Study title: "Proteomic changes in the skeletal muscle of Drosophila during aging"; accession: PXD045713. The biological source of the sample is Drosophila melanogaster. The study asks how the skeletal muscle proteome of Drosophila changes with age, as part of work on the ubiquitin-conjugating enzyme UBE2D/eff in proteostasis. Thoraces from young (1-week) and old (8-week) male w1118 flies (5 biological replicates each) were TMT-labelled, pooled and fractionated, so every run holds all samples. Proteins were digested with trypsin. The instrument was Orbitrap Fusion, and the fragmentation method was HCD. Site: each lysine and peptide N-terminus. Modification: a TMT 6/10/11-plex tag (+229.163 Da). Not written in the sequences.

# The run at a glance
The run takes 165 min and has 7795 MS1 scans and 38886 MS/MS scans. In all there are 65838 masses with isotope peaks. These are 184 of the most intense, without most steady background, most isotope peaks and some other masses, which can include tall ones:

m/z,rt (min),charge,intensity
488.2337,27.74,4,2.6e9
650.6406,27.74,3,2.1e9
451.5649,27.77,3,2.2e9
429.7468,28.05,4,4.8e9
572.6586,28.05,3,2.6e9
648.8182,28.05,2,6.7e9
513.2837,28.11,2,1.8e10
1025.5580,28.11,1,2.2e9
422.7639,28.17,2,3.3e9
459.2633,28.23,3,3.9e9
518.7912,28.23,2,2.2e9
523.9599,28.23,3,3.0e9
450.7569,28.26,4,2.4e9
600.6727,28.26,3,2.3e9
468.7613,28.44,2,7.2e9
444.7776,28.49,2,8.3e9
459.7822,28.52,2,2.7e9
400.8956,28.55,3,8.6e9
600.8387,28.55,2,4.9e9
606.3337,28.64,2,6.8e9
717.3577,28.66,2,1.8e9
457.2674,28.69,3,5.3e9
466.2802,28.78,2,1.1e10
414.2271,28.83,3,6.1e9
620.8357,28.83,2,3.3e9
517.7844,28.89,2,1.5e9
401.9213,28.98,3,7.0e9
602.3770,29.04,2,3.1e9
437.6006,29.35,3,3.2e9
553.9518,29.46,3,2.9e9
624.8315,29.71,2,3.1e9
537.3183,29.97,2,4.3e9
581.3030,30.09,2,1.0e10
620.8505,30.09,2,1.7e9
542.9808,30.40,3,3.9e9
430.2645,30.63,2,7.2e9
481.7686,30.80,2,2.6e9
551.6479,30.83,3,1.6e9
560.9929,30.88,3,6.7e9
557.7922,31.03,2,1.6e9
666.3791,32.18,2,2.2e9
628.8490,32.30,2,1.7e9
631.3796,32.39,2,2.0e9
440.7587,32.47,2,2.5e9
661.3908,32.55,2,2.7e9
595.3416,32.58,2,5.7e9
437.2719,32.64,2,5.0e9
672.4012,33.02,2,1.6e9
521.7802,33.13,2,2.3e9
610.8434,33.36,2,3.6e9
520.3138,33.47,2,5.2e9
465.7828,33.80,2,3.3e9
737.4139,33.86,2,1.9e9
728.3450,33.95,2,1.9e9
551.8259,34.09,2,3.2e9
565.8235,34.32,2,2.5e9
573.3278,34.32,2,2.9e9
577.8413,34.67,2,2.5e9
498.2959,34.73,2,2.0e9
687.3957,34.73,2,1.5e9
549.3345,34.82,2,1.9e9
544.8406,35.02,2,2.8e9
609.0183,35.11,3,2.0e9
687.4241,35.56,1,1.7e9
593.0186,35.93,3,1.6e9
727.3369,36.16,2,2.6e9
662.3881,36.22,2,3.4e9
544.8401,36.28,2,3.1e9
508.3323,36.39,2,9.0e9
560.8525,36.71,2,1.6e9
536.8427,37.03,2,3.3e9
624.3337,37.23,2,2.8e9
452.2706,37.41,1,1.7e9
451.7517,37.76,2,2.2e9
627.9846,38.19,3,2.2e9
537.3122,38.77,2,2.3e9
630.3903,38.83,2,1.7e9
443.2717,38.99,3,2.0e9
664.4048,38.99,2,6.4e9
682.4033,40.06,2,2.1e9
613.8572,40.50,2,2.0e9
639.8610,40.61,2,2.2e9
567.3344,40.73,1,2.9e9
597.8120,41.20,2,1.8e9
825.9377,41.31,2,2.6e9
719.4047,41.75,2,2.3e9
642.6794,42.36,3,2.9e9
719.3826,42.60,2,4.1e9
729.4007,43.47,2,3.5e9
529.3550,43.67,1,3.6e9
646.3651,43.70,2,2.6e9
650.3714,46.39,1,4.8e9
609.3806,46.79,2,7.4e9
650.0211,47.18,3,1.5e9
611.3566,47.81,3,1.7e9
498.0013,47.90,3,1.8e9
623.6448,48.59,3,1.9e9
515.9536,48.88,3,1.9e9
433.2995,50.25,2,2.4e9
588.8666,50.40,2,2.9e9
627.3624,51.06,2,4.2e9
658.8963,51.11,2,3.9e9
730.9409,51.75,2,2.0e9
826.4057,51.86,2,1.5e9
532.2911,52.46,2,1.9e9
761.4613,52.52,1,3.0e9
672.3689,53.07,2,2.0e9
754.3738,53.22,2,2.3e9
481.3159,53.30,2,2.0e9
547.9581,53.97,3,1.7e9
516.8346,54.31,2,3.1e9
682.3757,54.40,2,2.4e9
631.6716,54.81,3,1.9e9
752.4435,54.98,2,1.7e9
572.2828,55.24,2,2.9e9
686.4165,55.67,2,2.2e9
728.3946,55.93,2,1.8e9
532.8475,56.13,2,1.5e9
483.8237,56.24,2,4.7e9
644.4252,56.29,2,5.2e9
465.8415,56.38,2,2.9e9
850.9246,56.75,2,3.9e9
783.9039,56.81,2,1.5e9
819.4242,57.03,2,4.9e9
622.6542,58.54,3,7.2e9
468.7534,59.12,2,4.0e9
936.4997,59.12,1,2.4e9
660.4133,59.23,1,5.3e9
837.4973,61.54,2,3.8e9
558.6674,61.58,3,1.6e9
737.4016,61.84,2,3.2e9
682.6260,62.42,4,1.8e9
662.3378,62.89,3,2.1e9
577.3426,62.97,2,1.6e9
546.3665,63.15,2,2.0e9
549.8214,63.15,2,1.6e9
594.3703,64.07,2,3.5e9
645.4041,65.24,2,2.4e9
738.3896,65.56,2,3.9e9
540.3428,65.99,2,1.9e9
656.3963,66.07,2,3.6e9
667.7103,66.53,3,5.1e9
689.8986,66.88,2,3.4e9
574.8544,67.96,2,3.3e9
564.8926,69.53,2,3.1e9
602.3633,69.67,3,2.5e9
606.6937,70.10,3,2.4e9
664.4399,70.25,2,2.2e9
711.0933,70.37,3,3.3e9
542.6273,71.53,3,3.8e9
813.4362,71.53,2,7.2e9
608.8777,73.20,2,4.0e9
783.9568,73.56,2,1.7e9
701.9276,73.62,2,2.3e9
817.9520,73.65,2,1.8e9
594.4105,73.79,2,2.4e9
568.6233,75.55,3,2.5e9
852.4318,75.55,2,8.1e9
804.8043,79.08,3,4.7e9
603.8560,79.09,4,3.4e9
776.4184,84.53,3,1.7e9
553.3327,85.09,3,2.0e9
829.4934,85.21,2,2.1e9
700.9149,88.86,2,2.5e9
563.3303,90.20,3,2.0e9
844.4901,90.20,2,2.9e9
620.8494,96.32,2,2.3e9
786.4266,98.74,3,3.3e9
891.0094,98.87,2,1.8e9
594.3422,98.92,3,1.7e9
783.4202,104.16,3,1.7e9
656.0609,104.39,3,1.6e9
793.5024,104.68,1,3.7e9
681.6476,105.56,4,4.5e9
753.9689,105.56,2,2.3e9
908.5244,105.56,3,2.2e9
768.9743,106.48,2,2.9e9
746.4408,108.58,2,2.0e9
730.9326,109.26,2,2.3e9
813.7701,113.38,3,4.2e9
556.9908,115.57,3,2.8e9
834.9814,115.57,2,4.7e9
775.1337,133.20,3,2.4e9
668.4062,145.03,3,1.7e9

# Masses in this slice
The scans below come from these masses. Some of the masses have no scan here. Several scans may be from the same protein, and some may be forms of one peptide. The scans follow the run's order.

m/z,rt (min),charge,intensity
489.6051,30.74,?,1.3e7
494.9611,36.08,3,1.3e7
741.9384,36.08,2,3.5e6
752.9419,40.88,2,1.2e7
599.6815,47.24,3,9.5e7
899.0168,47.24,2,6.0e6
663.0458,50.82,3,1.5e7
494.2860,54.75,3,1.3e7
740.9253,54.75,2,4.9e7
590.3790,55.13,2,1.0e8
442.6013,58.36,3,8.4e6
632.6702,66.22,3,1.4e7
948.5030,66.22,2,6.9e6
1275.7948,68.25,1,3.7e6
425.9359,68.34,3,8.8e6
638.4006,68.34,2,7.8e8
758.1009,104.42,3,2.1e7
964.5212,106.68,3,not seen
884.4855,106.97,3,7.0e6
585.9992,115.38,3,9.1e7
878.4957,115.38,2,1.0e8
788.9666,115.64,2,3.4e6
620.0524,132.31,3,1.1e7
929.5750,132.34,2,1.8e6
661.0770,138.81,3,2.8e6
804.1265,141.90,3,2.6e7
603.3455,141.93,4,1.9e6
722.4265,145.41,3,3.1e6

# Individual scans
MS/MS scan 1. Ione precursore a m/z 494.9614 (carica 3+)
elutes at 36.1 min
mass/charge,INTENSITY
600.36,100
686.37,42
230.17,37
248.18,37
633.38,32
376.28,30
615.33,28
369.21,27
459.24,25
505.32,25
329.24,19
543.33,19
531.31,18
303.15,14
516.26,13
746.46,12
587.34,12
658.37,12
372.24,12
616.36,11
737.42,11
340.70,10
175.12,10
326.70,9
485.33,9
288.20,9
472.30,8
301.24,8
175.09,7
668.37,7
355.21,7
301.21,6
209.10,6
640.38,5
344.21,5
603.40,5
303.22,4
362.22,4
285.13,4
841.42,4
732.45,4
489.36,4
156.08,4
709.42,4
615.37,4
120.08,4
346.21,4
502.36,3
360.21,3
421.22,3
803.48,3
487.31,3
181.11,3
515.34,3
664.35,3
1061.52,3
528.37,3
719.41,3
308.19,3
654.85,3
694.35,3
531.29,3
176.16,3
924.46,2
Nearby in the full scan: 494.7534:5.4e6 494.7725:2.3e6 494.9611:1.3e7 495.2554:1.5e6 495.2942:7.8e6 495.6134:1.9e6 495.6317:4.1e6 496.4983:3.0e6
Call: AAIDHLQEK, very strong
Source protein: RE04053p (Upf2, Q9W3L1)
Matched peaks:
230.17	tag ion
301.21	b1
308.19	y3-H2O++
360.21	b5-H2O++
369.21	b5++
372.24	b2
376.28	y1
485.33	b3
487.31	y2-H2O
505.32	y2
600.36	b4
615.37	y3-H2O
616.36	y3-NH3
633.38	y3
709.42	a5
719.41	b5-H2O
737.42	b5
746.46	y4

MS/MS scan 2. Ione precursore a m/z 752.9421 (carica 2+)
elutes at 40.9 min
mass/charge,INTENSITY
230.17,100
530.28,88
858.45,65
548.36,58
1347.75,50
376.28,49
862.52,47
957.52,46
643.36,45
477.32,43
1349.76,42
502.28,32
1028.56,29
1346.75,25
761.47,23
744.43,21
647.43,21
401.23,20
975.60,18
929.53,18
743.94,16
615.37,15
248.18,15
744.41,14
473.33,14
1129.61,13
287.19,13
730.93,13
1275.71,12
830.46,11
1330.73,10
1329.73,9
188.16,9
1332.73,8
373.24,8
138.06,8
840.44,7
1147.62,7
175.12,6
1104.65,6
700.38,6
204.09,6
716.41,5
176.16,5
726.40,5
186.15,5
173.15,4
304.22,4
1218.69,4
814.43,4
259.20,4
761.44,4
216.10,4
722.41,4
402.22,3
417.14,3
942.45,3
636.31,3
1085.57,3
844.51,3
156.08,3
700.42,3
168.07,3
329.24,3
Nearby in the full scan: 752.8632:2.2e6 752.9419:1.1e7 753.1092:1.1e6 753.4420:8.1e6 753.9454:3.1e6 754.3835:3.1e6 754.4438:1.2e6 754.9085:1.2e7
Call: GNEITNVATK, very strong
Source protein: Endoribonuclease Dcr-2 (Dcr-2, A1ZAW0)
Matched peaks:
216.10	internal-TN
230.17	tag ion
259.20	a1
287.19	b1
373.24	a2
376.28	y1
401.23	b2
477.32	y2
502.28	a3
530.28	b3
548.36	y3
615.37	a4
643.36	b4
647.43	y4
716.41	a5
726.40	b5-H2O
743.94	precursor-H2O++
744.41	b5
744.43	precursor-NH3++
761.47	y5
830.46	a6
840.44	b6-H2O
844.51	y6-H2O
858.45	b6
862.52	y6
929.53	a7
957.52	b7
975.60	y7
1028.56	b8
1104.65	y8
1129.61	b9
1218.69	y9

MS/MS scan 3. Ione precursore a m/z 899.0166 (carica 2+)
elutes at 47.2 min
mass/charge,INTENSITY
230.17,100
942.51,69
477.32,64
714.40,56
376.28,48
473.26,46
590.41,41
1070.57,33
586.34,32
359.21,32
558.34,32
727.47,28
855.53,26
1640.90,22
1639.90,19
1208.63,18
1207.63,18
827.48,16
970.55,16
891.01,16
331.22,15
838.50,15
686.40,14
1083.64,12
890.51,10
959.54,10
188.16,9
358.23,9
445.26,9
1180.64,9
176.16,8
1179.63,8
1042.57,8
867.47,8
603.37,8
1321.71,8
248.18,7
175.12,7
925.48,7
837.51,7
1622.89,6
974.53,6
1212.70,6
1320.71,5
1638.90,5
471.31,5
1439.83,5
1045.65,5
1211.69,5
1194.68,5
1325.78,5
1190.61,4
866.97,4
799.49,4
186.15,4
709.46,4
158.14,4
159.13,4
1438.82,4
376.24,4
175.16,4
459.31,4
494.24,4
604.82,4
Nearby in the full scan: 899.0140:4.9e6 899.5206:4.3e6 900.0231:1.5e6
Call: ENLQLDQHLTK, very strong
Source protein: beta-ketoacyl-[acyl-carrier-protein] synthase I (CG12170, Q8IGI4)
Matched peaks:
230.17	tag ion
331.22	a1
359.21	b1
376.28	y1
445.26	a2
459.31	y2-H2O
473.26	b2
477.32	y2
494.24	internal-LDQH
558.34	a3
586.34	b3
590.41	y3
686.40	a4
709.46	y4-H2O
714.40	b4
727.47	y4
799.49	a5
827.48	b5
837.51	y5-H2O
838.50	y5-NH3
855.53	y5
890.51	precursor-NH3++
891.01	precursor-NH3++ M+1
925.48	b6-NH3
942.51	b6
970.55	y6
1042.57	a7
1070.57	b7
1083.64	y7
1179.63	a8
1180.64	a8 M+1
1190.61	b8-NH3
1194.68	y8-NH3
1207.63	b8
1208.63	b8 M+1
1211.69	y8
1212.70	y8 M+1
1320.71	b9
1321.71	b9 M+1
1438.82	y10
1439.83	y10 M+1

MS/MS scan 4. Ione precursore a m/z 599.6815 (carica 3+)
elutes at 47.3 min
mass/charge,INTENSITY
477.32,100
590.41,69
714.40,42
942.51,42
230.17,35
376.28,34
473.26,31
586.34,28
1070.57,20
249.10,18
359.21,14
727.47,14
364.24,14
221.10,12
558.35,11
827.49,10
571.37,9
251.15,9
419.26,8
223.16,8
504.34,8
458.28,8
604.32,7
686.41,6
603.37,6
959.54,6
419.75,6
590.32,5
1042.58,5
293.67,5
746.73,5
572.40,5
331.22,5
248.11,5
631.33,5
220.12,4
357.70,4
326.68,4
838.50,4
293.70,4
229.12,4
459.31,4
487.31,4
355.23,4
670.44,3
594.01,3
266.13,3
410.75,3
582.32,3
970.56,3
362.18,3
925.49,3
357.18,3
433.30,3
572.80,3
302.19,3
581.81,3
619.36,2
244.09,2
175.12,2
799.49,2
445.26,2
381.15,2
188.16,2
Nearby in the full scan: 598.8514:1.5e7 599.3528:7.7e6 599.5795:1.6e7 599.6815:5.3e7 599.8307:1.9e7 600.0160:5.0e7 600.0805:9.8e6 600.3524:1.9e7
The same neutral mass as scan 3, at another charge and at about the same time. The peaks in common include that scan's b5, b6, b7, y1, y2, y3, y4 and y6.
Call: ENLQLDQHLTK, very strong
Source protein: beta-ketoacyl-[acyl-carrier-protein] synthase I (CG12170, Q8IGI4)
Matched peaks:
223.16	internal-HL-CO
229.12	internal-LD
230.17	tag ion
244.09	internal-DQ
251.15	internal-HL
266.13	internal-QH
331.22	a1
355.23	y4-H2O++
357.18	internal-QLD
359.21	b1
364.24	y4++
376.28	y1
381.15	internal-DQH
419.26	y5-H2O++
419.75	y5-NH3++
445.26	a2
459.31	y2-H2O
473.26	b2
477.32	y2
558.35	a3
572.40	y3-H2O
586.34	b3
590.41	y3
594.01	precursor-NH3+++
604.32	b8++
686.41	a4
714.40	b4
727.47	y4
799.49	a5
827.49	b5
838.50	y5-NH3
925.49	b6-NH3
942.51	b6
970.56	y6
1042.58	a7
1070.57	b7

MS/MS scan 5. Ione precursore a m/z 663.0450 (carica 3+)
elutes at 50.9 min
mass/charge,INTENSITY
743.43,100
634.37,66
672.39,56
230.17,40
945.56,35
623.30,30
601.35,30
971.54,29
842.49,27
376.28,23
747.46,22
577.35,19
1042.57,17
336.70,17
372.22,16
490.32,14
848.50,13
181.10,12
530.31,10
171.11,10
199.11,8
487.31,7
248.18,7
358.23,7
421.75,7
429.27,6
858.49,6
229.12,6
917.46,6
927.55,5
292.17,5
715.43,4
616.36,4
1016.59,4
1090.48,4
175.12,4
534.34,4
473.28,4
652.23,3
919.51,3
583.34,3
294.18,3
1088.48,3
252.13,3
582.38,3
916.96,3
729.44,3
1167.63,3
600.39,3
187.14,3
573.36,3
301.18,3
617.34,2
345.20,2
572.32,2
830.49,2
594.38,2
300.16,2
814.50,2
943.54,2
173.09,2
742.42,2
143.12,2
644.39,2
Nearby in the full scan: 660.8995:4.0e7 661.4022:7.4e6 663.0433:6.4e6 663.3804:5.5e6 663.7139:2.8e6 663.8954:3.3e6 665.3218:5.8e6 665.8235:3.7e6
Call: QATAAAVEAPTLGSNK, very strong
Source protein: Arginyl-tRNA--protein transferase 1 (Ate1, O96539)
Matched peaks:
143.12	internal-AV-CO
171.11	internal-AV
173.09	internal-AT
181.10	internal-PT-H2O
199.11	internal-PT
229.12	internal-VE
230.17	tag ion
300.16	internal-AVE
358.23	b1
376.28	y1
429.27	b2
473.28	y7++
490.32	y2
530.31	b3
573.36	a4
577.35	y3
583.34	b4-H2O
601.35	b4
616.36	y4-H2O
617.34	y4-NH3
634.37	y4
644.39	a5
672.39	b5
715.43	a6
743.43	b6
747.46	y5
814.50	a7
830.49	y6-H2O
842.49	b7
848.50	y6
927.55	y7-H2O
943.54	a8
945.56	y7
971.54	b8
1016.59	y8
1042.57	b9

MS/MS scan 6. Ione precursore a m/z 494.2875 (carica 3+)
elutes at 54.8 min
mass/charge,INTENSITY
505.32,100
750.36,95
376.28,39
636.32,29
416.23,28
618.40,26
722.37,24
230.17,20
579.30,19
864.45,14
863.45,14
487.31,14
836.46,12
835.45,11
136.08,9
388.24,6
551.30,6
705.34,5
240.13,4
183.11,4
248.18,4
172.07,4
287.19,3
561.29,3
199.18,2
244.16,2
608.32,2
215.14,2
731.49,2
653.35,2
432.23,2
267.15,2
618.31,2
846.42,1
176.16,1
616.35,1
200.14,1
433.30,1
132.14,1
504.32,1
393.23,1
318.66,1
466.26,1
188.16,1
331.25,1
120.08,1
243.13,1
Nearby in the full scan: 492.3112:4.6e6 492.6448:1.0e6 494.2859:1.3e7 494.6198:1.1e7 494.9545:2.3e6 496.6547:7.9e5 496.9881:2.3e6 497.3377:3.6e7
Call: GEYGNLIEK, very strong
Source protein: Heat shock protein 60A (Hsp60A, O02649)
Matched peaks:
136.08	imm(Y)
172.07	internal-GN
215.14	internal-IE-CO
230.17	tag ion
243.13	internal-IE
244.16	y2-H2O++
287.19	b1
376.28	y1
388.24	a2
416.23	b2
487.31	y2-H2O
505.32	y2
551.30	a3
561.29	b3-H2O
579.30	b3
608.32	a4
618.31	b4-H2O
618.40	y3
636.32	b4
722.37	a5
731.49	y4
750.36	b5
835.45	a6
836.46	a6 M+1
846.42	b6-NH3
863.45	b6
864.45	b6 M+1

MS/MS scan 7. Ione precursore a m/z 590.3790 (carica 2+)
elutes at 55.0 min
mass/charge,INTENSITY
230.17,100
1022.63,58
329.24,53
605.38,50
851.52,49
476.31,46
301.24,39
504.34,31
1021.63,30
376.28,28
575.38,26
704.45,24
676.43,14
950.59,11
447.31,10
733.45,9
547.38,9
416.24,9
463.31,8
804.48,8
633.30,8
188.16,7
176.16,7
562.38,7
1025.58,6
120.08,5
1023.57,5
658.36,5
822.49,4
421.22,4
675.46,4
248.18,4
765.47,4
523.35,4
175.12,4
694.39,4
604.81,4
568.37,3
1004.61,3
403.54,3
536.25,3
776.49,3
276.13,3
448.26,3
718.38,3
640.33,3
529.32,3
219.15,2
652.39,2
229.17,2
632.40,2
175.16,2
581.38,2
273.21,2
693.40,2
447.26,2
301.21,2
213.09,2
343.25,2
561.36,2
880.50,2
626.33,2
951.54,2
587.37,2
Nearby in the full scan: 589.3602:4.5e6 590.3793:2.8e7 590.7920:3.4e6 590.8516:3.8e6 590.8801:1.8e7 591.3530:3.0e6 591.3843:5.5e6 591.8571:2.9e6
Call: VFVTGAK, strong
Source protein: Gag protein (gag, O01350)
Matched peaks:
120.08	imm(F)
230.17	tag ion
301.24	a1
329.24	b1
376.28	y1
447.31	y2
476.31	b2
504.34	y3
547.38	a3
575.38	b3
581.38	precursor-H2O++
587.37	y4-H2O
605.38	y4
676.43	b4
704.45	y5
733.45	b5
776.49	a6
804.48	b6
851.52	y6

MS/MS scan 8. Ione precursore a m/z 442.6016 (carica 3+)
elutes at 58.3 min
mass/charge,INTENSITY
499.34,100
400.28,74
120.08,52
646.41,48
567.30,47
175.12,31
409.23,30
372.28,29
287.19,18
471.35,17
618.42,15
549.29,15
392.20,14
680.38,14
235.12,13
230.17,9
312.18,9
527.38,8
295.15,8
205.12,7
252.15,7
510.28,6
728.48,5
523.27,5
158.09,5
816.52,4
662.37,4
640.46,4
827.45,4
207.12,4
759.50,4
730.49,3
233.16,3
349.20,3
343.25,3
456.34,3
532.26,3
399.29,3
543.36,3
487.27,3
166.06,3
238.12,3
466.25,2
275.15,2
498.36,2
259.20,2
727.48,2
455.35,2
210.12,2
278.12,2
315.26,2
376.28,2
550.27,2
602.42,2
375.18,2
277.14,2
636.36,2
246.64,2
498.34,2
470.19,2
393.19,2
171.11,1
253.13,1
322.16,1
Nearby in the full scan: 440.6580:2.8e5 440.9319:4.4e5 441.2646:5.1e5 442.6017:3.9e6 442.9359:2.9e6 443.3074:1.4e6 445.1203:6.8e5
Call: GIVFLGTPHR, very strong
Source protein: LD21810p (Dmel\CG10383, Q9VJ64)
Matched peaks:
120.08	imm(F)
158.09	y1-NH3
171.11	internal-LG
175.12	y1
205.12	y3++
207.12	internal-PH-CO
230.17	tag ion
235.12	internal-PH
246.64	y4-H2O++
259.20	a1
275.15	y5-H2O++
287.19	b1
295.15	y2-NH3
312.18	y2
372.28	a2
392.20	y3-NH3
393.19	internal-GTPH
400.28	b2
409.23	y3
471.35	a3
499.34	b3
510.28	y4
549.29	y5-H2O
550.27	y5-NH3
567.30	y5
618.42	a4
646.41	b4
662.37	y6-H2O
680.38	y6
759.50	b5
816.52	b6
827.45	y7

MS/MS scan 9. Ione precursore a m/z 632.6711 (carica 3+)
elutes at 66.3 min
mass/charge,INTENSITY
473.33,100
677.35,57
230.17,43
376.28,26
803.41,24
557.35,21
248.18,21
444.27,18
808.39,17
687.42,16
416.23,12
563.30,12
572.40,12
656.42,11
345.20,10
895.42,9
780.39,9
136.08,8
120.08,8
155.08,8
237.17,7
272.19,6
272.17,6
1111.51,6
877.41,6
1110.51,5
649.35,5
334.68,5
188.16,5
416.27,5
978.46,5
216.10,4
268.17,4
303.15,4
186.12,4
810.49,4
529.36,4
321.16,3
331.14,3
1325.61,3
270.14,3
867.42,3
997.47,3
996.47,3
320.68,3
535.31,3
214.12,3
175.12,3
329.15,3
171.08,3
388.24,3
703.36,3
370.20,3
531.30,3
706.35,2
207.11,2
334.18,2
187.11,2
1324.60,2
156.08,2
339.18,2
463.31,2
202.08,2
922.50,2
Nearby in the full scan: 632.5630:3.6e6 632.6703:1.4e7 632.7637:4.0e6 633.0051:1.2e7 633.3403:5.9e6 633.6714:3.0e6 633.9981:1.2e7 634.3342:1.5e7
Call: GEFNMSTNVDVPK, very strong
Source protein: Endoribonuclease Dcr-2 (Dcr-2, A1ZAW0)
Matched peaks:
120.08	imm(F)
186.12	internal-NV-CO
214.12	internal-NV
216.10	internal-TN
230.17	tag ion
237.17	y2++
329.15	internal-NVD
376.28	y1
388.24	a2
416.23	b2
473.33	y2
535.31	a3
563.30	b3
572.40	y3
649.35	a4
677.35	b4
687.42	y4
780.39	a5
808.39	b5
867.42	a6
877.41	b6-H2O
895.42	b6
978.46	b7-H2O
996.47	b7
997.47	b7 M+1
1110.51	b8
1111.51	b8 M+1
1324.60	b10
1325.61	b10 M+1

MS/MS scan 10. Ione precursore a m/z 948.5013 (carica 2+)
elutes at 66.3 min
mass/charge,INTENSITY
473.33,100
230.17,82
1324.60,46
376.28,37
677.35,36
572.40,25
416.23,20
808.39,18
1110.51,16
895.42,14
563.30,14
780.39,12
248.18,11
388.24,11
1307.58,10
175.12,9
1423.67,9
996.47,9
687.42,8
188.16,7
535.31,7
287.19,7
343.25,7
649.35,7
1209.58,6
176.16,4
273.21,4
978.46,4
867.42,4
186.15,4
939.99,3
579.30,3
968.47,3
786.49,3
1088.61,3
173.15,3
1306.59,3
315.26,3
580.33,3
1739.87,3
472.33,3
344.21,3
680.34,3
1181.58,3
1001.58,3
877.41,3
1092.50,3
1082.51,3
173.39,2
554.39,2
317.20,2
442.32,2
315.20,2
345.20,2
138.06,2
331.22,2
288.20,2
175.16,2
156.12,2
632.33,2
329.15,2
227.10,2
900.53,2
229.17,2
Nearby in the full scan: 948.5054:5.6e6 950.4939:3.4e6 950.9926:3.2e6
The same neutral mass as scan 9, in a different charge state and at about the same time. The peaks in common include scan 9's b6, b7, b8, b10, y1, y2, y3 and y4.
Call: GEFNMSTNVDVPK, very strong
Source protein: Endoribonuclease Dcr-2 (Dcr-2, A1ZAW0)
Matched peaks:
230.17	tag ion
287.19	b1
329.15	internal-NVD
376.28	y1
388.24	a2
416.23	b2
473.33	y2
535.31	a3
554.39	y3-H2O
563.30	b3
572.40	y3
649.35	a4
677.35	b4
687.42	y4
780.39	a5
786.49	y5
808.39	b5
867.42	a6
877.41	b6-H2O
895.42	b6
900.53	y6
939.99	precursor-NH3++
968.47	a7
978.46	b7-H2O
996.47	b7
1001.58	y7
1082.51	a8
1088.61	y8
1092.50	b8-H2O
1110.51	b8
1181.58	a9
1209.58	b9
1306.59	b10-H2O
1307.58	b10-NH3
1324.60	b10
1423.67	b11

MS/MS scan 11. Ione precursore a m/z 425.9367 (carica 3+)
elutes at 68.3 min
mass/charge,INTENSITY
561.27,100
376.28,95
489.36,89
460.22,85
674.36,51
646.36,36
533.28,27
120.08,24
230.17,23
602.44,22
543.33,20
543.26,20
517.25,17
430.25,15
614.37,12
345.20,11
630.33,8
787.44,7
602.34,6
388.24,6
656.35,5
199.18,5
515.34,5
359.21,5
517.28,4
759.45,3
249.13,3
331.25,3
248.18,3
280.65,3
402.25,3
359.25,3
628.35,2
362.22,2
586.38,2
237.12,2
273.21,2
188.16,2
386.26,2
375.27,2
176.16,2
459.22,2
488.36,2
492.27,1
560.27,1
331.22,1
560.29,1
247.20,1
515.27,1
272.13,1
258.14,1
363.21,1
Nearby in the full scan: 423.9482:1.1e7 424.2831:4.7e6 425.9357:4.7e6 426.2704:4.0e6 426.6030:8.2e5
Call: DDTLLLK, very strong
Source protein: Heat shock protein 60A (Hsp60A, O02649)
Matched peaks:
230.17	tag ion
345.20	b1
359.25	y1-NH3
376.28	y1
460.22	b2
489.36	y2
533.28	a3
543.26	b3-H2O
561.27	b3
602.44	y3
646.36	a4
656.35	b4-H2O
674.36	b4
759.45	a5
787.44	b5

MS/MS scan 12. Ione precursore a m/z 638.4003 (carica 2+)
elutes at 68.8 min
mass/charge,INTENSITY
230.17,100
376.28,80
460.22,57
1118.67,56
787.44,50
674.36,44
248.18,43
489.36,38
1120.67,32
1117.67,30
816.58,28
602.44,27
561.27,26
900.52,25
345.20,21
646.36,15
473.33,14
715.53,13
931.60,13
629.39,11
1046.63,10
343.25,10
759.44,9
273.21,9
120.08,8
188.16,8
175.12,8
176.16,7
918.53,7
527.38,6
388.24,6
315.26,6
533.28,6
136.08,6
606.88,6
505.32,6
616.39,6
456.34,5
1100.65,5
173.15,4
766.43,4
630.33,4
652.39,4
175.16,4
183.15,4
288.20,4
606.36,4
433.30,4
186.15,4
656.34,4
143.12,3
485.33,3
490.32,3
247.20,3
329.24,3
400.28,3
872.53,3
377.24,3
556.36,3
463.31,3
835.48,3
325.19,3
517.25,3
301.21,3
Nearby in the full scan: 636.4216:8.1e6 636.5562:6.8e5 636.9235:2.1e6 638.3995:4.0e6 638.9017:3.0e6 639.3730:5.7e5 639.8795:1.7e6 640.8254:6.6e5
The same neutral mass as scan 11, at another charge. Shared peaks include scan 11's b1, b2, b3, b4, b5, y1, y2 and y3.
Call: DDTLLLK, very strong
Source protein: Heat shock protein 60A (Hsp60A, O02649)
Matched peaks:
230.17	tag ion
345.20	b1
376.28	y1
400.28	y5-NH3++
460.22	b2
489.36	y2
533.28	a3
561.27	b3
602.44	y3
629.39	precursor-H2O++
646.36	a4
656.34	b4-H2O
674.36	b4
715.53	y4
759.44	a5
787.44	b5
816.58	y5
872.53	a6
900.52	b6
931.60	y6

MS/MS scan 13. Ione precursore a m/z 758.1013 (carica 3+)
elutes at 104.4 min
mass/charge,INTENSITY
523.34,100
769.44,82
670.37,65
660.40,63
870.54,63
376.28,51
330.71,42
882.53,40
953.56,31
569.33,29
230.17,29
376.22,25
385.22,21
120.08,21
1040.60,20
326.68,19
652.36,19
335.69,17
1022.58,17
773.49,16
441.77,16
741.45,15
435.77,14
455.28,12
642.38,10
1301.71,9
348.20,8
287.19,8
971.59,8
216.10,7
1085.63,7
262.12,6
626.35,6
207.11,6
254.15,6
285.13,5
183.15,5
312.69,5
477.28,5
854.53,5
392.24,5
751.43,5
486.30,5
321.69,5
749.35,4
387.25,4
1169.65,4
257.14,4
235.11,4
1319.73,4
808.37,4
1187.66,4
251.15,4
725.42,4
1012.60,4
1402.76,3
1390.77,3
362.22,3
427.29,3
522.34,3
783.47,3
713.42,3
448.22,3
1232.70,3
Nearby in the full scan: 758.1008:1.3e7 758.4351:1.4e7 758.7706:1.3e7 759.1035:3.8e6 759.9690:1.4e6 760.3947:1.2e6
Call: GPANTVLASFNTPLHFK, very strong
Source protein: Gag protein (gag, O01350)
Matched peaks:
120.08	imm(F)
207.11	internal-SF-CO
216.10	internal-NT
230.17	tag ion
235.11	internal-SF
251.15	internal-LH
257.14	internal-HF-CO
262.12	internal-FN
285.13	internal-HF
287.19	b1
330.71	y3++
348.20	internal-PLH
376.28	y1
387.25	y4++
427.29	a3
435.77	y5++
455.28	b3
486.30	y6++
523.34	y2
569.33	b4
642.38	a5
652.36	b5-H2O
660.40	y3
670.37	b5
741.45	a6
751.43	b6-H2O
769.44	b6
773.49	y4
854.53	a7
870.54	y5
882.53	b7
953.56	b8
971.59	y6
1012.60	a9
1022.58	b9-H2O
1040.60	b9
1085.63	y7
1169.65	b10-H2O
1187.66	b10
1232.70	y8
1301.71	b11
1319.73	y9
1390.77	y10
1402.76	b12

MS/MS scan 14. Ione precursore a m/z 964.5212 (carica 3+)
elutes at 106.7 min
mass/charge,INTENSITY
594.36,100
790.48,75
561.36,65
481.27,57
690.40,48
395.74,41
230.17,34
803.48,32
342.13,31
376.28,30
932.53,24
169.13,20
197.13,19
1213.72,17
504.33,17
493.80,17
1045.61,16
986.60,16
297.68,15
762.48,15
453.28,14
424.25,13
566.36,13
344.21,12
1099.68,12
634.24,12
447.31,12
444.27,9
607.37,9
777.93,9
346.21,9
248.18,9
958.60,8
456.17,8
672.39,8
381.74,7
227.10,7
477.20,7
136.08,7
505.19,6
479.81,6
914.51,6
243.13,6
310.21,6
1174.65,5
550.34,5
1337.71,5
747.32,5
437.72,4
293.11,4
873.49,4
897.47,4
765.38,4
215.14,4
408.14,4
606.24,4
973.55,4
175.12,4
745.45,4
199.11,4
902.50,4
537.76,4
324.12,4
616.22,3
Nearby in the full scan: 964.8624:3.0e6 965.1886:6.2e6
Call: NHLPVPVINPEDYELEIEGGAK, very strong
Source protein: Sulfite oxidase, mitochondrial (shop, Q9VWP4)
Matched peaks:
136.08	imm(Y)
169.13	internal-PV-CO
197.13	internal-PV
199.11	internal-PE-CO
215.14	internal-EL-CO
227.10	internal-PE
230.17	tag ion
243.13	internal-EL
293.11	internal-YE
297.68	b3++
310.21	internal-LPV
324.12	internal-PED-H2O
342.13	internal-PED
344.21	b1
346.21	b4++
376.28	y1
395.74	b5++
408.14	internal-EDY
424.25	internal-PVIN
444.27	b6++
447.31	y2
453.28	a2
456.17	internal-NPED
481.27	b2
493.80	b7++
504.33	y3
505.19	internal-PEDY
550.34	b8++
561.36	y4
566.36	a3
594.36	b3
607.37	b9++
634.24	internal-PEDYE
672.39	y5-H2O
690.40	y5
747.32	internal-PEDYEL
762.48	a5
777.93	b12++
790.48	b5
803.48	y6
914.51	y7-H2O
932.53	y7
958.60	a7
986.60	b7
1045.61	y8
1099.68	b8
1174.65	y9
1213.72	b9
1337.71	y10

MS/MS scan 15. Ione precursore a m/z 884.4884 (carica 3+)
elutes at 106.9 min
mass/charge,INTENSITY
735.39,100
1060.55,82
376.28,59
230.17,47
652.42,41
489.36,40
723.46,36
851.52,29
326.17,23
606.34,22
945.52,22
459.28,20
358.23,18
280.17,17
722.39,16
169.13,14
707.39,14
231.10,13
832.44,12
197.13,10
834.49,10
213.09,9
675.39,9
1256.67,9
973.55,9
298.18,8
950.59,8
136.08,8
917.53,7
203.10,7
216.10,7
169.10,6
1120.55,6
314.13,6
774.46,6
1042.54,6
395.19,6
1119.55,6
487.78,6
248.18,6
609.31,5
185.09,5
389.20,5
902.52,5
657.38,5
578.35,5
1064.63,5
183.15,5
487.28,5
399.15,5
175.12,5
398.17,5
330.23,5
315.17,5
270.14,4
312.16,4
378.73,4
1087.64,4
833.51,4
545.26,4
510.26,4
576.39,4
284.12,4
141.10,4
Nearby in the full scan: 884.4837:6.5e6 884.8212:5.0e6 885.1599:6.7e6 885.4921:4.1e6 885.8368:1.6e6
Call: QTFEPIDPVTETNVQAYLK, strong
Source protein: Nuclear pore complex protein Nup93-1 (Nup93-1, Q9XZ06)
Matched peaks:
136.08	imm(Y)
169.13	internal-PV-CO
185.09	internal-DP-CO
197.13	internal-PV
203.10	internal-TE-CO
213.09	internal-DP
216.10	internal-TN
230.17	tag ion
231.10	internal-TE
280.17	internal-PVT-H2O
298.18	internal-PVT
312.16	internal-DPV
315.17	internal-TNV
326.17	internal-PID
330.23	a1
358.23	b1
376.28	y1
459.28	b2
489.36	y2
578.35	a3
606.34	b3
652.42	y3
707.39	a4
723.46	y4
735.39	b4
832.44	b5
834.49	y5-NH3
851.52	y5
917.53	a6
945.52	b6
950.59	y6
1042.54	b7-H2O
1060.55	b7
1064.63	y7
1256.67	b9

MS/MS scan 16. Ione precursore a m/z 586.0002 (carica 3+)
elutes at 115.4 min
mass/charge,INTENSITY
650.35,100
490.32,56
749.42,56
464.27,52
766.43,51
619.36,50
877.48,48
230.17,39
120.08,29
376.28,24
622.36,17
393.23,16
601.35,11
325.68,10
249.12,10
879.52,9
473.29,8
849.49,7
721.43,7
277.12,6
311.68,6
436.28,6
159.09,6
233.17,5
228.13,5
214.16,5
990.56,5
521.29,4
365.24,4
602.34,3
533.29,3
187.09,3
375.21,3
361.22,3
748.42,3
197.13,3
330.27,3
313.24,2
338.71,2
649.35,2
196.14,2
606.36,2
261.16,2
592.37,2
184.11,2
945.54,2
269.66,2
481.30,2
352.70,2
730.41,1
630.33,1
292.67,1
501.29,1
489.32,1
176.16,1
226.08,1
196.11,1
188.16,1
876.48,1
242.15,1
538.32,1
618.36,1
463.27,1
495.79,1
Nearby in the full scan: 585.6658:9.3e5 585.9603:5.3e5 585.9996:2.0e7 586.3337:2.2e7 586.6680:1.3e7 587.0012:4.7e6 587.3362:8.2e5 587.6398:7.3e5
Call: YAWVQIFENK, very strong
Source protein: Probable galactose-1-phosphate uridylyltransferase (Galt, Q9VMA2)
Matched peaks:
120.08	imm(F)
159.09	imm(W)
214.16	internal-QI-CO
228.13	internal-VQ
230.17	tag ion
233.17	internal-IF-CO
242.15	internal-QI
249.12	internal-FE-CO
261.16	internal-IF
277.12	internal-FE
365.24	a1
376.28	y1
393.23	b1
436.28	a2
464.27	b2
473.29	y2-NH3
490.32	y2
601.35	y3-H2O
602.34	y3-NH3
619.36	y3
622.36	a3
650.35	b3
721.43	a4
748.42	y4-H2O
749.42	b4
766.43	y4
849.49	a5
877.48	b5
879.52	y5
990.56	b6

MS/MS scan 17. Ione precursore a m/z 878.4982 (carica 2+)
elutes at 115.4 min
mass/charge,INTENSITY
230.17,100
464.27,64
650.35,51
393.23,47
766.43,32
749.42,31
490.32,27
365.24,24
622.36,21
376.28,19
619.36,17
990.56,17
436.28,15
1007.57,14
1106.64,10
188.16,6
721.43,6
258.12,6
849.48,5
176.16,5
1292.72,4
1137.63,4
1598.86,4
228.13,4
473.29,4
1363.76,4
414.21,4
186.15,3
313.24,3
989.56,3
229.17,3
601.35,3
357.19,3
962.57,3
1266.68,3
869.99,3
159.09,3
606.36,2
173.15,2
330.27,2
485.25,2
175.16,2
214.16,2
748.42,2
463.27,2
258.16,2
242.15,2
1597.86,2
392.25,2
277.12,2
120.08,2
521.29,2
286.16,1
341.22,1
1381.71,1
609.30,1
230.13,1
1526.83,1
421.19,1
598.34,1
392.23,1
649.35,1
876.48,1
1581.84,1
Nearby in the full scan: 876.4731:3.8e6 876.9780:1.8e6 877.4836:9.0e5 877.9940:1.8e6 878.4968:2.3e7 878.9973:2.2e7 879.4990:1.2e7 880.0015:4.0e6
Same neutral mass as scan 16, at another charge and at about the same time. Shared peaks include that scan's b2, b3, b4, b6, y1, y2, y3 and y4.
Call: YAWVQIFENK, very strong
Source protein: Probable galactose-1-phosphate uridylyltransferase (Galt, Q9VMA2)
Matched peaks:
120.08	imm(F)
159.09	imm(W)
214.16	internal-QI-CO
228.13	internal-VQ
230.13	internal-AW-CO
230.17	tag ion
242.15	internal-QI
258.12	internal-AW
258.16	internal-WV-CO
277.12	internal-FE
286.16	internal-WV
341.22	internal-VQI
357.19	internal-AWV
365.24	a1
376.28	y1
393.23	b1
414.21	internal-WVQ
436.28	a2
464.27	b2
473.29	y2-NH3
485.25	internal-AWVQ
490.32	y2
601.35	y3-H2O
619.36	y3
622.36	a3
650.35	b3
721.43	a4
748.42	y4-H2O
749.42	b4
766.43	y4
869.99	precursor-NH3++
962.57	a6
989.56	y6-H2O
990.56	b6
1007.57	y6
1106.64	y7
1137.63	b7
1266.68	b8
1292.72	y8
1363.76	y9

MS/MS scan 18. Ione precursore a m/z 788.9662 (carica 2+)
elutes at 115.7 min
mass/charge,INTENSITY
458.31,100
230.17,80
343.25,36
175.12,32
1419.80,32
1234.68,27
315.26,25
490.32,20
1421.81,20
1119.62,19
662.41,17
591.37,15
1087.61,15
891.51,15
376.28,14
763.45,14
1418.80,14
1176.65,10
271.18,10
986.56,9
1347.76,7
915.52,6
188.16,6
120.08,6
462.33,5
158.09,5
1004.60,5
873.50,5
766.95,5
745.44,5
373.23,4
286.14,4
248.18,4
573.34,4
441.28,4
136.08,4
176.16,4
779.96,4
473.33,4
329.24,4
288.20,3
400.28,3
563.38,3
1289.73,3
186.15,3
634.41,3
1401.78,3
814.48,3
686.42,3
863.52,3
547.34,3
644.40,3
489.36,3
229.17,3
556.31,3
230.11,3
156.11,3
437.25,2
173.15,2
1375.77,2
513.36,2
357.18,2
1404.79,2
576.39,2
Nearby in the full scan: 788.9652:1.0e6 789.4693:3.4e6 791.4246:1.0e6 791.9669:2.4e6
Call: LFTATQLDGLLR, very strong
Source protein: RE04053p (Upf2, Q9W3L1)
Matched peaks:
120.08	imm(F)
158.09	y1-NH3
175.12	y1
230.11	internal-TQ
230.17	tag ion
271.18	y2-NH3
286.14	internal-LDG
288.20	y2
315.26	a1
343.25	b1
357.18	internal-QLD
441.28	y4-NH3
458.31	y4
462.33	a2
490.32	b2
556.31	y5-NH3
563.38	a3
573.34	y5
591.37	b3
634.41	a4
644.40	b4-H2O
662.41	b4
686.42	y6
745.44	b5-H2O
763.45	b5
779.96	precursor-H2O++
814.48	y7
863.52	a6
873.50	b6-H2O
891.51	b6
915.52	y8
986.56	y9
1004.60	b7
1087.61	y10
1119.62	b8
1176.65	b9
1234.68	y11
1289.73	b10

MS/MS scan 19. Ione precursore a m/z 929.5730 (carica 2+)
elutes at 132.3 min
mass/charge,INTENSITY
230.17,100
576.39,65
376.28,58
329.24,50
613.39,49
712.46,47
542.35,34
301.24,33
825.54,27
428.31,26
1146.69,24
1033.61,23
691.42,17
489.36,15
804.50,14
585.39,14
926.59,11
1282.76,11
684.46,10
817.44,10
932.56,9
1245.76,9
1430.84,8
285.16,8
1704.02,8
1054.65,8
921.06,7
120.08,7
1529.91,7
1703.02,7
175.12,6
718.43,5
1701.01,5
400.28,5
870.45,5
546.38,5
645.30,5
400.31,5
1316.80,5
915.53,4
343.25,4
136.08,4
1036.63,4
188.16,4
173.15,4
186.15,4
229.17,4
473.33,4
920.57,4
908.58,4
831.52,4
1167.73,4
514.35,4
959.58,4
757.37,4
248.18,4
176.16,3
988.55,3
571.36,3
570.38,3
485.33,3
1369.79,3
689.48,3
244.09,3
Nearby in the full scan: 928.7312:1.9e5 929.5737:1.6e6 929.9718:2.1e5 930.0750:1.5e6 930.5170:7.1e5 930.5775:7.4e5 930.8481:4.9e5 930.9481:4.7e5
Call: VVNAVLTQLDSLK, very strong
Source protein: LD24646p (pch2, Q8SX76)
Matched peaks:
230.17	tag ion
285.16	internal-VNA
301.24	a1
329.24	b1
376.28	y1
400.31	a2
428.31	b2
489.36	y2
514.35	a3
542.35	b3
576.39	y3
585.39	a4
613.39	b4
684.46	a5
691.42	y4
712.46	b5
804.50	y5
825.54	b6
908.58	b7-H2O
915.53	y6-NH3
920.57	precursor-H2O++
921.06	precursor-NH3++
926.59	b7
932.56	y6
1033.61	y7
1036.63	b8-H2O
1054.65	b8
1146.69	y8
1167.73	b9
1245.76	y9
1282.76	b10
1316.80	y10
1369.79	b11
1430.84	y11
1529.91	y12

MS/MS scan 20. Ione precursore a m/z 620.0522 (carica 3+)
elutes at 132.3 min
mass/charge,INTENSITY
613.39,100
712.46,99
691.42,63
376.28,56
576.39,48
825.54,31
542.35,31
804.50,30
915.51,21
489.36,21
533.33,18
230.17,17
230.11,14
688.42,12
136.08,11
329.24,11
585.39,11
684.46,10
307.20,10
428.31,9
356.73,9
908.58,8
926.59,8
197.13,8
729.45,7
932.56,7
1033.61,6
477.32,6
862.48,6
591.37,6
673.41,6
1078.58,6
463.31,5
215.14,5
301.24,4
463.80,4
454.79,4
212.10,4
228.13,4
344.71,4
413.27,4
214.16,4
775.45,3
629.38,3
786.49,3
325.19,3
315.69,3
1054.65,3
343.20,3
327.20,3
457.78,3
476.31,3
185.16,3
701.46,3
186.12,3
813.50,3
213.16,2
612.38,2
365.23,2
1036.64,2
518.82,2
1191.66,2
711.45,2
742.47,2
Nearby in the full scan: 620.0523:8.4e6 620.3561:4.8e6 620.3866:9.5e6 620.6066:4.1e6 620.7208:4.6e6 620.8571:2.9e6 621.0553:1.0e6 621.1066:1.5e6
The same neutral mass as scan 19, at another charge and at about the same time. Recurring here: that scan's b8, y1, y2, y3, y4, y5, y6 and y7.
Call: VVNAVLTQLDSLK, very strong
Source protein: LD24646p (pch2, Q8SX76)
Matched peaks:
185.16	internal-VL-CO
197.13	internal-LT-H2O
212.10	internal-TQ-H2O
213.16	internal-VL
215.14	internal-LT
230.11	internal-TQ
230.17	tag ion
301.24	a1
325.19	internal-LTQ-H2O
329.24	b1
343.20	internal-LTQ
376.28	y1
428.31	b2
457.78	y6-H2O++
489.36	y2
542.35	b3
576.39	y3
585.39	a4
613.39	b4
673.41	y4-H2O
684.46	a5
691.42	y4
712.46	b5
786.49	y5-H2O
804.50	y5
825.54	b6
908.58	b7-H2O
926.59	b7
932.56	y6
1033.61	y7
1036.64	b8-H2O
1054.65	b8

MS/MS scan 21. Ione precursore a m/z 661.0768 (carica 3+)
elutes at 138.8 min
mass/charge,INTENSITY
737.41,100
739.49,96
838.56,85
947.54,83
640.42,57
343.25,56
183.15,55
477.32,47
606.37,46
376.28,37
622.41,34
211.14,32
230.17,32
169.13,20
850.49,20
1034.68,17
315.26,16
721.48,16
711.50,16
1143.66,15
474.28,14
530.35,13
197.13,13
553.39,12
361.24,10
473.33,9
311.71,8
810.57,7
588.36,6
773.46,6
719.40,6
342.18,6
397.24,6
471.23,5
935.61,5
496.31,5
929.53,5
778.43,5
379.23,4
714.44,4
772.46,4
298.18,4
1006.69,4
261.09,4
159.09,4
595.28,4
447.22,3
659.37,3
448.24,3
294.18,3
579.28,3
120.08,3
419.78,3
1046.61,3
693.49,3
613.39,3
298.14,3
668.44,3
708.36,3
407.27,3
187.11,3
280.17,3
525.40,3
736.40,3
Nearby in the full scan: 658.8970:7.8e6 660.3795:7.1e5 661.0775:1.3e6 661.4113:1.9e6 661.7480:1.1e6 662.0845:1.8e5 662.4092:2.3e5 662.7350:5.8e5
Call: IPISVVPVPIMETK, very strong
Source protein: protein O-GlcNAcase (Oga, Q9VDC9)
Matched peaks:
169.13	internal-VP-CO
183.15	internal-PI-CO
187.11	internal-SV
197.13	internal-VP
211.14	internal-PI
230.17	tag ion
261.09	internal-ME
280.17	internal-PIS-H2O
294.18	internal-PVP
298.18	internal-PIS
315.26	a1
342.18	internal-PIM
343.25	b1
376.28	y1
397.24	internal-PISV
407.27	internal-PVPI
471.23	internal-PIME
474.28	y6++
477.32	y2
496.31	internal-PISVV
525.40	a3
553.39	b3
588.36	y3-H2O
606.37	y3
622.41	b4-H2O
640.42	b4
711.50	a5
719.40	y4-H2O
721.48	b5-H2O
737.41	y4
739.49	b5
810.57	a6
838.56	b6
850.49	y5
929.53	y6-H2O
935.61	b7
947.54	y6
1006.69	a8
1034.68	b8
1046.61	y7
1143.66	y8

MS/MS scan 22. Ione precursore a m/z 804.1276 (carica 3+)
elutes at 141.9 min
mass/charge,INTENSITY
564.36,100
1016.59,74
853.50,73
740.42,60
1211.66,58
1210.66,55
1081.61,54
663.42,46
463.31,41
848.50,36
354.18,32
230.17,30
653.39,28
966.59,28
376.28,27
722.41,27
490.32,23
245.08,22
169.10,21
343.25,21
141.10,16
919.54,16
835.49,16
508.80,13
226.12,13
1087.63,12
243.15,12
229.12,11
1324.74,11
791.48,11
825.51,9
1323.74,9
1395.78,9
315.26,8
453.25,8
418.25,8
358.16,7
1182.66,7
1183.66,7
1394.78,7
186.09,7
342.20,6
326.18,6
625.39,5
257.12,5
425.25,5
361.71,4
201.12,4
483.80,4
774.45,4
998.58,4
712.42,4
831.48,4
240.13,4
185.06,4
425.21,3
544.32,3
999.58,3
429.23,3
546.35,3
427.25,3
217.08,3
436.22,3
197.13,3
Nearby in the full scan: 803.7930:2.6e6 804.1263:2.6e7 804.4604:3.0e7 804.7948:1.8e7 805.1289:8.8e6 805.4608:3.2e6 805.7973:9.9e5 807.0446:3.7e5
Call: IFYSLLDEIAPAGQVTSK, very strong
Source protein: E3 UFM1-protein ligase 1 homolog (Ufl1, Q9VI55)
Matched peaks:
141.10	internal-AP-CO
169.10	internal-AP
186.09	internal-GQ
201.12	internal-SL
217.08	internal-DE-CO
226.12	internal-PAG
229.12	internal-LD
230.17	tag ion
240.13	internal-APA
245.08	internal-DE
257.12	internal-AGQ
315.26	a1
342.20	internal-LLD
343.25	b1
354.18	internal-PAGQ
358.16	internal-LDE
376.28	y1
429.23	internal-SLLD
453.25	internal-PAGQV
463.31	y2
490.32	b2
508.80	y8++
544.32	y9++
546.35	y3-H2O
564.36	y3
625.39	a3
653.39	b3
663.42	y4
712.42	a4
722.41	b4-H2O
740.42	b4
774.45	y5-NH3
791.48	y5
825.51	a5
831.48	y6-NH3
835.49	b5-H2O
848.50	y6
853.50	b5
919.54	y7
966.59	b6
998.58	y8-H2O
999.58	y8-NH3
1016.59	y8
1081.61	b7
1087.63	y9
1182.66	a8
1183.66	a8 M+1
1210.66	b8
1211.66	b8 M+1
1323.74	b9
1324.74	b9 M+1
1394.78	b10
1395.78	b10 M+1

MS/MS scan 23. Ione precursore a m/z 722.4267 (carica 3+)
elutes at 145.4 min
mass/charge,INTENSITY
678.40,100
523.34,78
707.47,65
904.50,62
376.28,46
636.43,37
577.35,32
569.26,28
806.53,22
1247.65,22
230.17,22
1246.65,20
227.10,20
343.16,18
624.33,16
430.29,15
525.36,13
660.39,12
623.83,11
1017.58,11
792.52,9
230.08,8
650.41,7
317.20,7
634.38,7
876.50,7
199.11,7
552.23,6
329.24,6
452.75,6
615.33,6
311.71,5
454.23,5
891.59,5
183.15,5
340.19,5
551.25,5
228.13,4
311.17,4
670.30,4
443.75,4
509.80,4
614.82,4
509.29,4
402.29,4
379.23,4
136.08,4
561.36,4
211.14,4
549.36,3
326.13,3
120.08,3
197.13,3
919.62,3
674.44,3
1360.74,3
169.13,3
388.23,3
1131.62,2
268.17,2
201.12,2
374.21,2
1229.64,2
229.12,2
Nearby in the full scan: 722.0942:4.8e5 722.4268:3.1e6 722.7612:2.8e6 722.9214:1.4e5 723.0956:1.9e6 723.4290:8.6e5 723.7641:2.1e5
Call: SIFTPELNDLVALFK, very strong
Source protein: GM13341p (Dmel\CG2100, Q9VNH2)
Matched peaks:
120.08	imm(F)
199.11	internal-TP
201.12	internal-DL-CO
227.10	internal-PE
228.13	internal-LN
229.12	internal-DL
230.08	internal-ND
230.17	tag ion
317.20	b1
340.19	internal-PEL
343.16	internal-LND
376.28	y1
402.29	a2
430.29	b2
454.23	internal-PELN
523.34	y2
549.36	a3
569.26	internal-PELND
577.35	b3
636.43	y3
650.41	a4
660.39	b4-H2O
678.40	b4
707.47	y4
806.53	y5
876.50	a6
904.50	b6
919.62	y6
1017.58	b7
1131.62	b8
1229.64	b9-NH3
1246.65	b9
1247.65	b9 M+1

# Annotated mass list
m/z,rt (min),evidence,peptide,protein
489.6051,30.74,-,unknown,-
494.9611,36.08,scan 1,AAIDHLQEK,Upf2
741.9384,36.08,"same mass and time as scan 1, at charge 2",AAIDHLQEK,Upf2
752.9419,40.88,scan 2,GNEITNVATK,Dcr-2
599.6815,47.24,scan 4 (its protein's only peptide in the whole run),ENLQLDQHLTK,beta-ketoacyl-[acyl-carrier-protein] synthase I (Q8IGI4) (rests on one peptide)
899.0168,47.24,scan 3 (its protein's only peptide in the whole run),ENLQLDQHLTK,beta-ketoacyl-[acyl-carrier-protein] synthase I (Q8IGI4) (rests on one peptide)
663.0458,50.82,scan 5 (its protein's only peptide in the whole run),QATAAAVEAPTLGSNK,Ate1 (rests on one peptide)
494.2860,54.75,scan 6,GEYGNLIEK,Hsp60A
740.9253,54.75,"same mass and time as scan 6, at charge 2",GEYGNLIEK,Hsp60A
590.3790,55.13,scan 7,VFVTGAK,gag
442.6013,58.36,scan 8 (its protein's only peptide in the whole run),GIVFLGTPHR,LD21810p (Q9VJ64) (rests on one peptide)
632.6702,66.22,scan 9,GEFNMSTNVDVPK,Dcr-2
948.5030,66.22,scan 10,GEFNMSTNVDVPK,Dcr-2
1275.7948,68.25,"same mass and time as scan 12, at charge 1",DDTLLLK,Hsp60A
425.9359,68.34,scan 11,DDTLLLK,Hsp60A
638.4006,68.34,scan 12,DDTLLLK,Hsp60A
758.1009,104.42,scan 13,GPANTVLASFNTPLHFK,gag
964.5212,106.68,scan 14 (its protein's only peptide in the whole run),NHLPVPVINPEDYELEIEGGAK,shop (rests on one peptide)
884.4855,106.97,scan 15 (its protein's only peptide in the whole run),QTFEPIDPVTETNVQAYLK,Nup93-1 (rests on one peptide)
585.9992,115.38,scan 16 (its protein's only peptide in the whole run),YAWVQIFENK,Galt (rests on one peptide)
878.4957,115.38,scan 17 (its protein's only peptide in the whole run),YAWVQIFENK,Galt (rests on one peptide)
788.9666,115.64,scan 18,LFTATQLDGLLR,Upf2
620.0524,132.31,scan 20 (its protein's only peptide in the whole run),VVNAVLTQLDSLK,pch2 (rests on one peptide)
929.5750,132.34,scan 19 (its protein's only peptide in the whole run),VVNAVLTQLDSLK,pch2 (rests on one peptide)
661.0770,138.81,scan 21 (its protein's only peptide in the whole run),IPISVVPVPIMETK,Oga (rests on one peptide)
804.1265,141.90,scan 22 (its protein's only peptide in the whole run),IFYSLLDEIAPAGQVTSK,Ufl1 (rests on one peptide)
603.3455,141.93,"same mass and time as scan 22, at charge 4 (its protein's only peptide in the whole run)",IFYSLLDEIAPAGQVTSK,Ufl1 (rests on one peptide)
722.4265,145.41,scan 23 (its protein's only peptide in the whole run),SIFTPELNDLVALFK,GM13341p (Q9VNH2) (rests on one peptide)

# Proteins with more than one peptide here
- Scans 1 and 18: 2 peptides of RE04053p (Upf2, Q9W3L1). These scans cover residues 116-127 and 946-954 of its 1241 residues.
- Scans 2, 9 and 10: 2 peptides of Endoribonuclease Dcr-2 (Dcr-2, A1ZAW0). These scans cover residues 178-187 and 1598-1610 of its 1722 residues.
- Scans 6, 11 and 12: 2 peptides of Heat shock protein 60A (Hsp60A, O02649). These scans cover residues 349-355 and 504-512 of its 573 residues.
- Scans 7 and 13: 2 peptides of Gag protein (gag, O01350). These scans cover residues 165-181 and 255-261 of its 497 residues.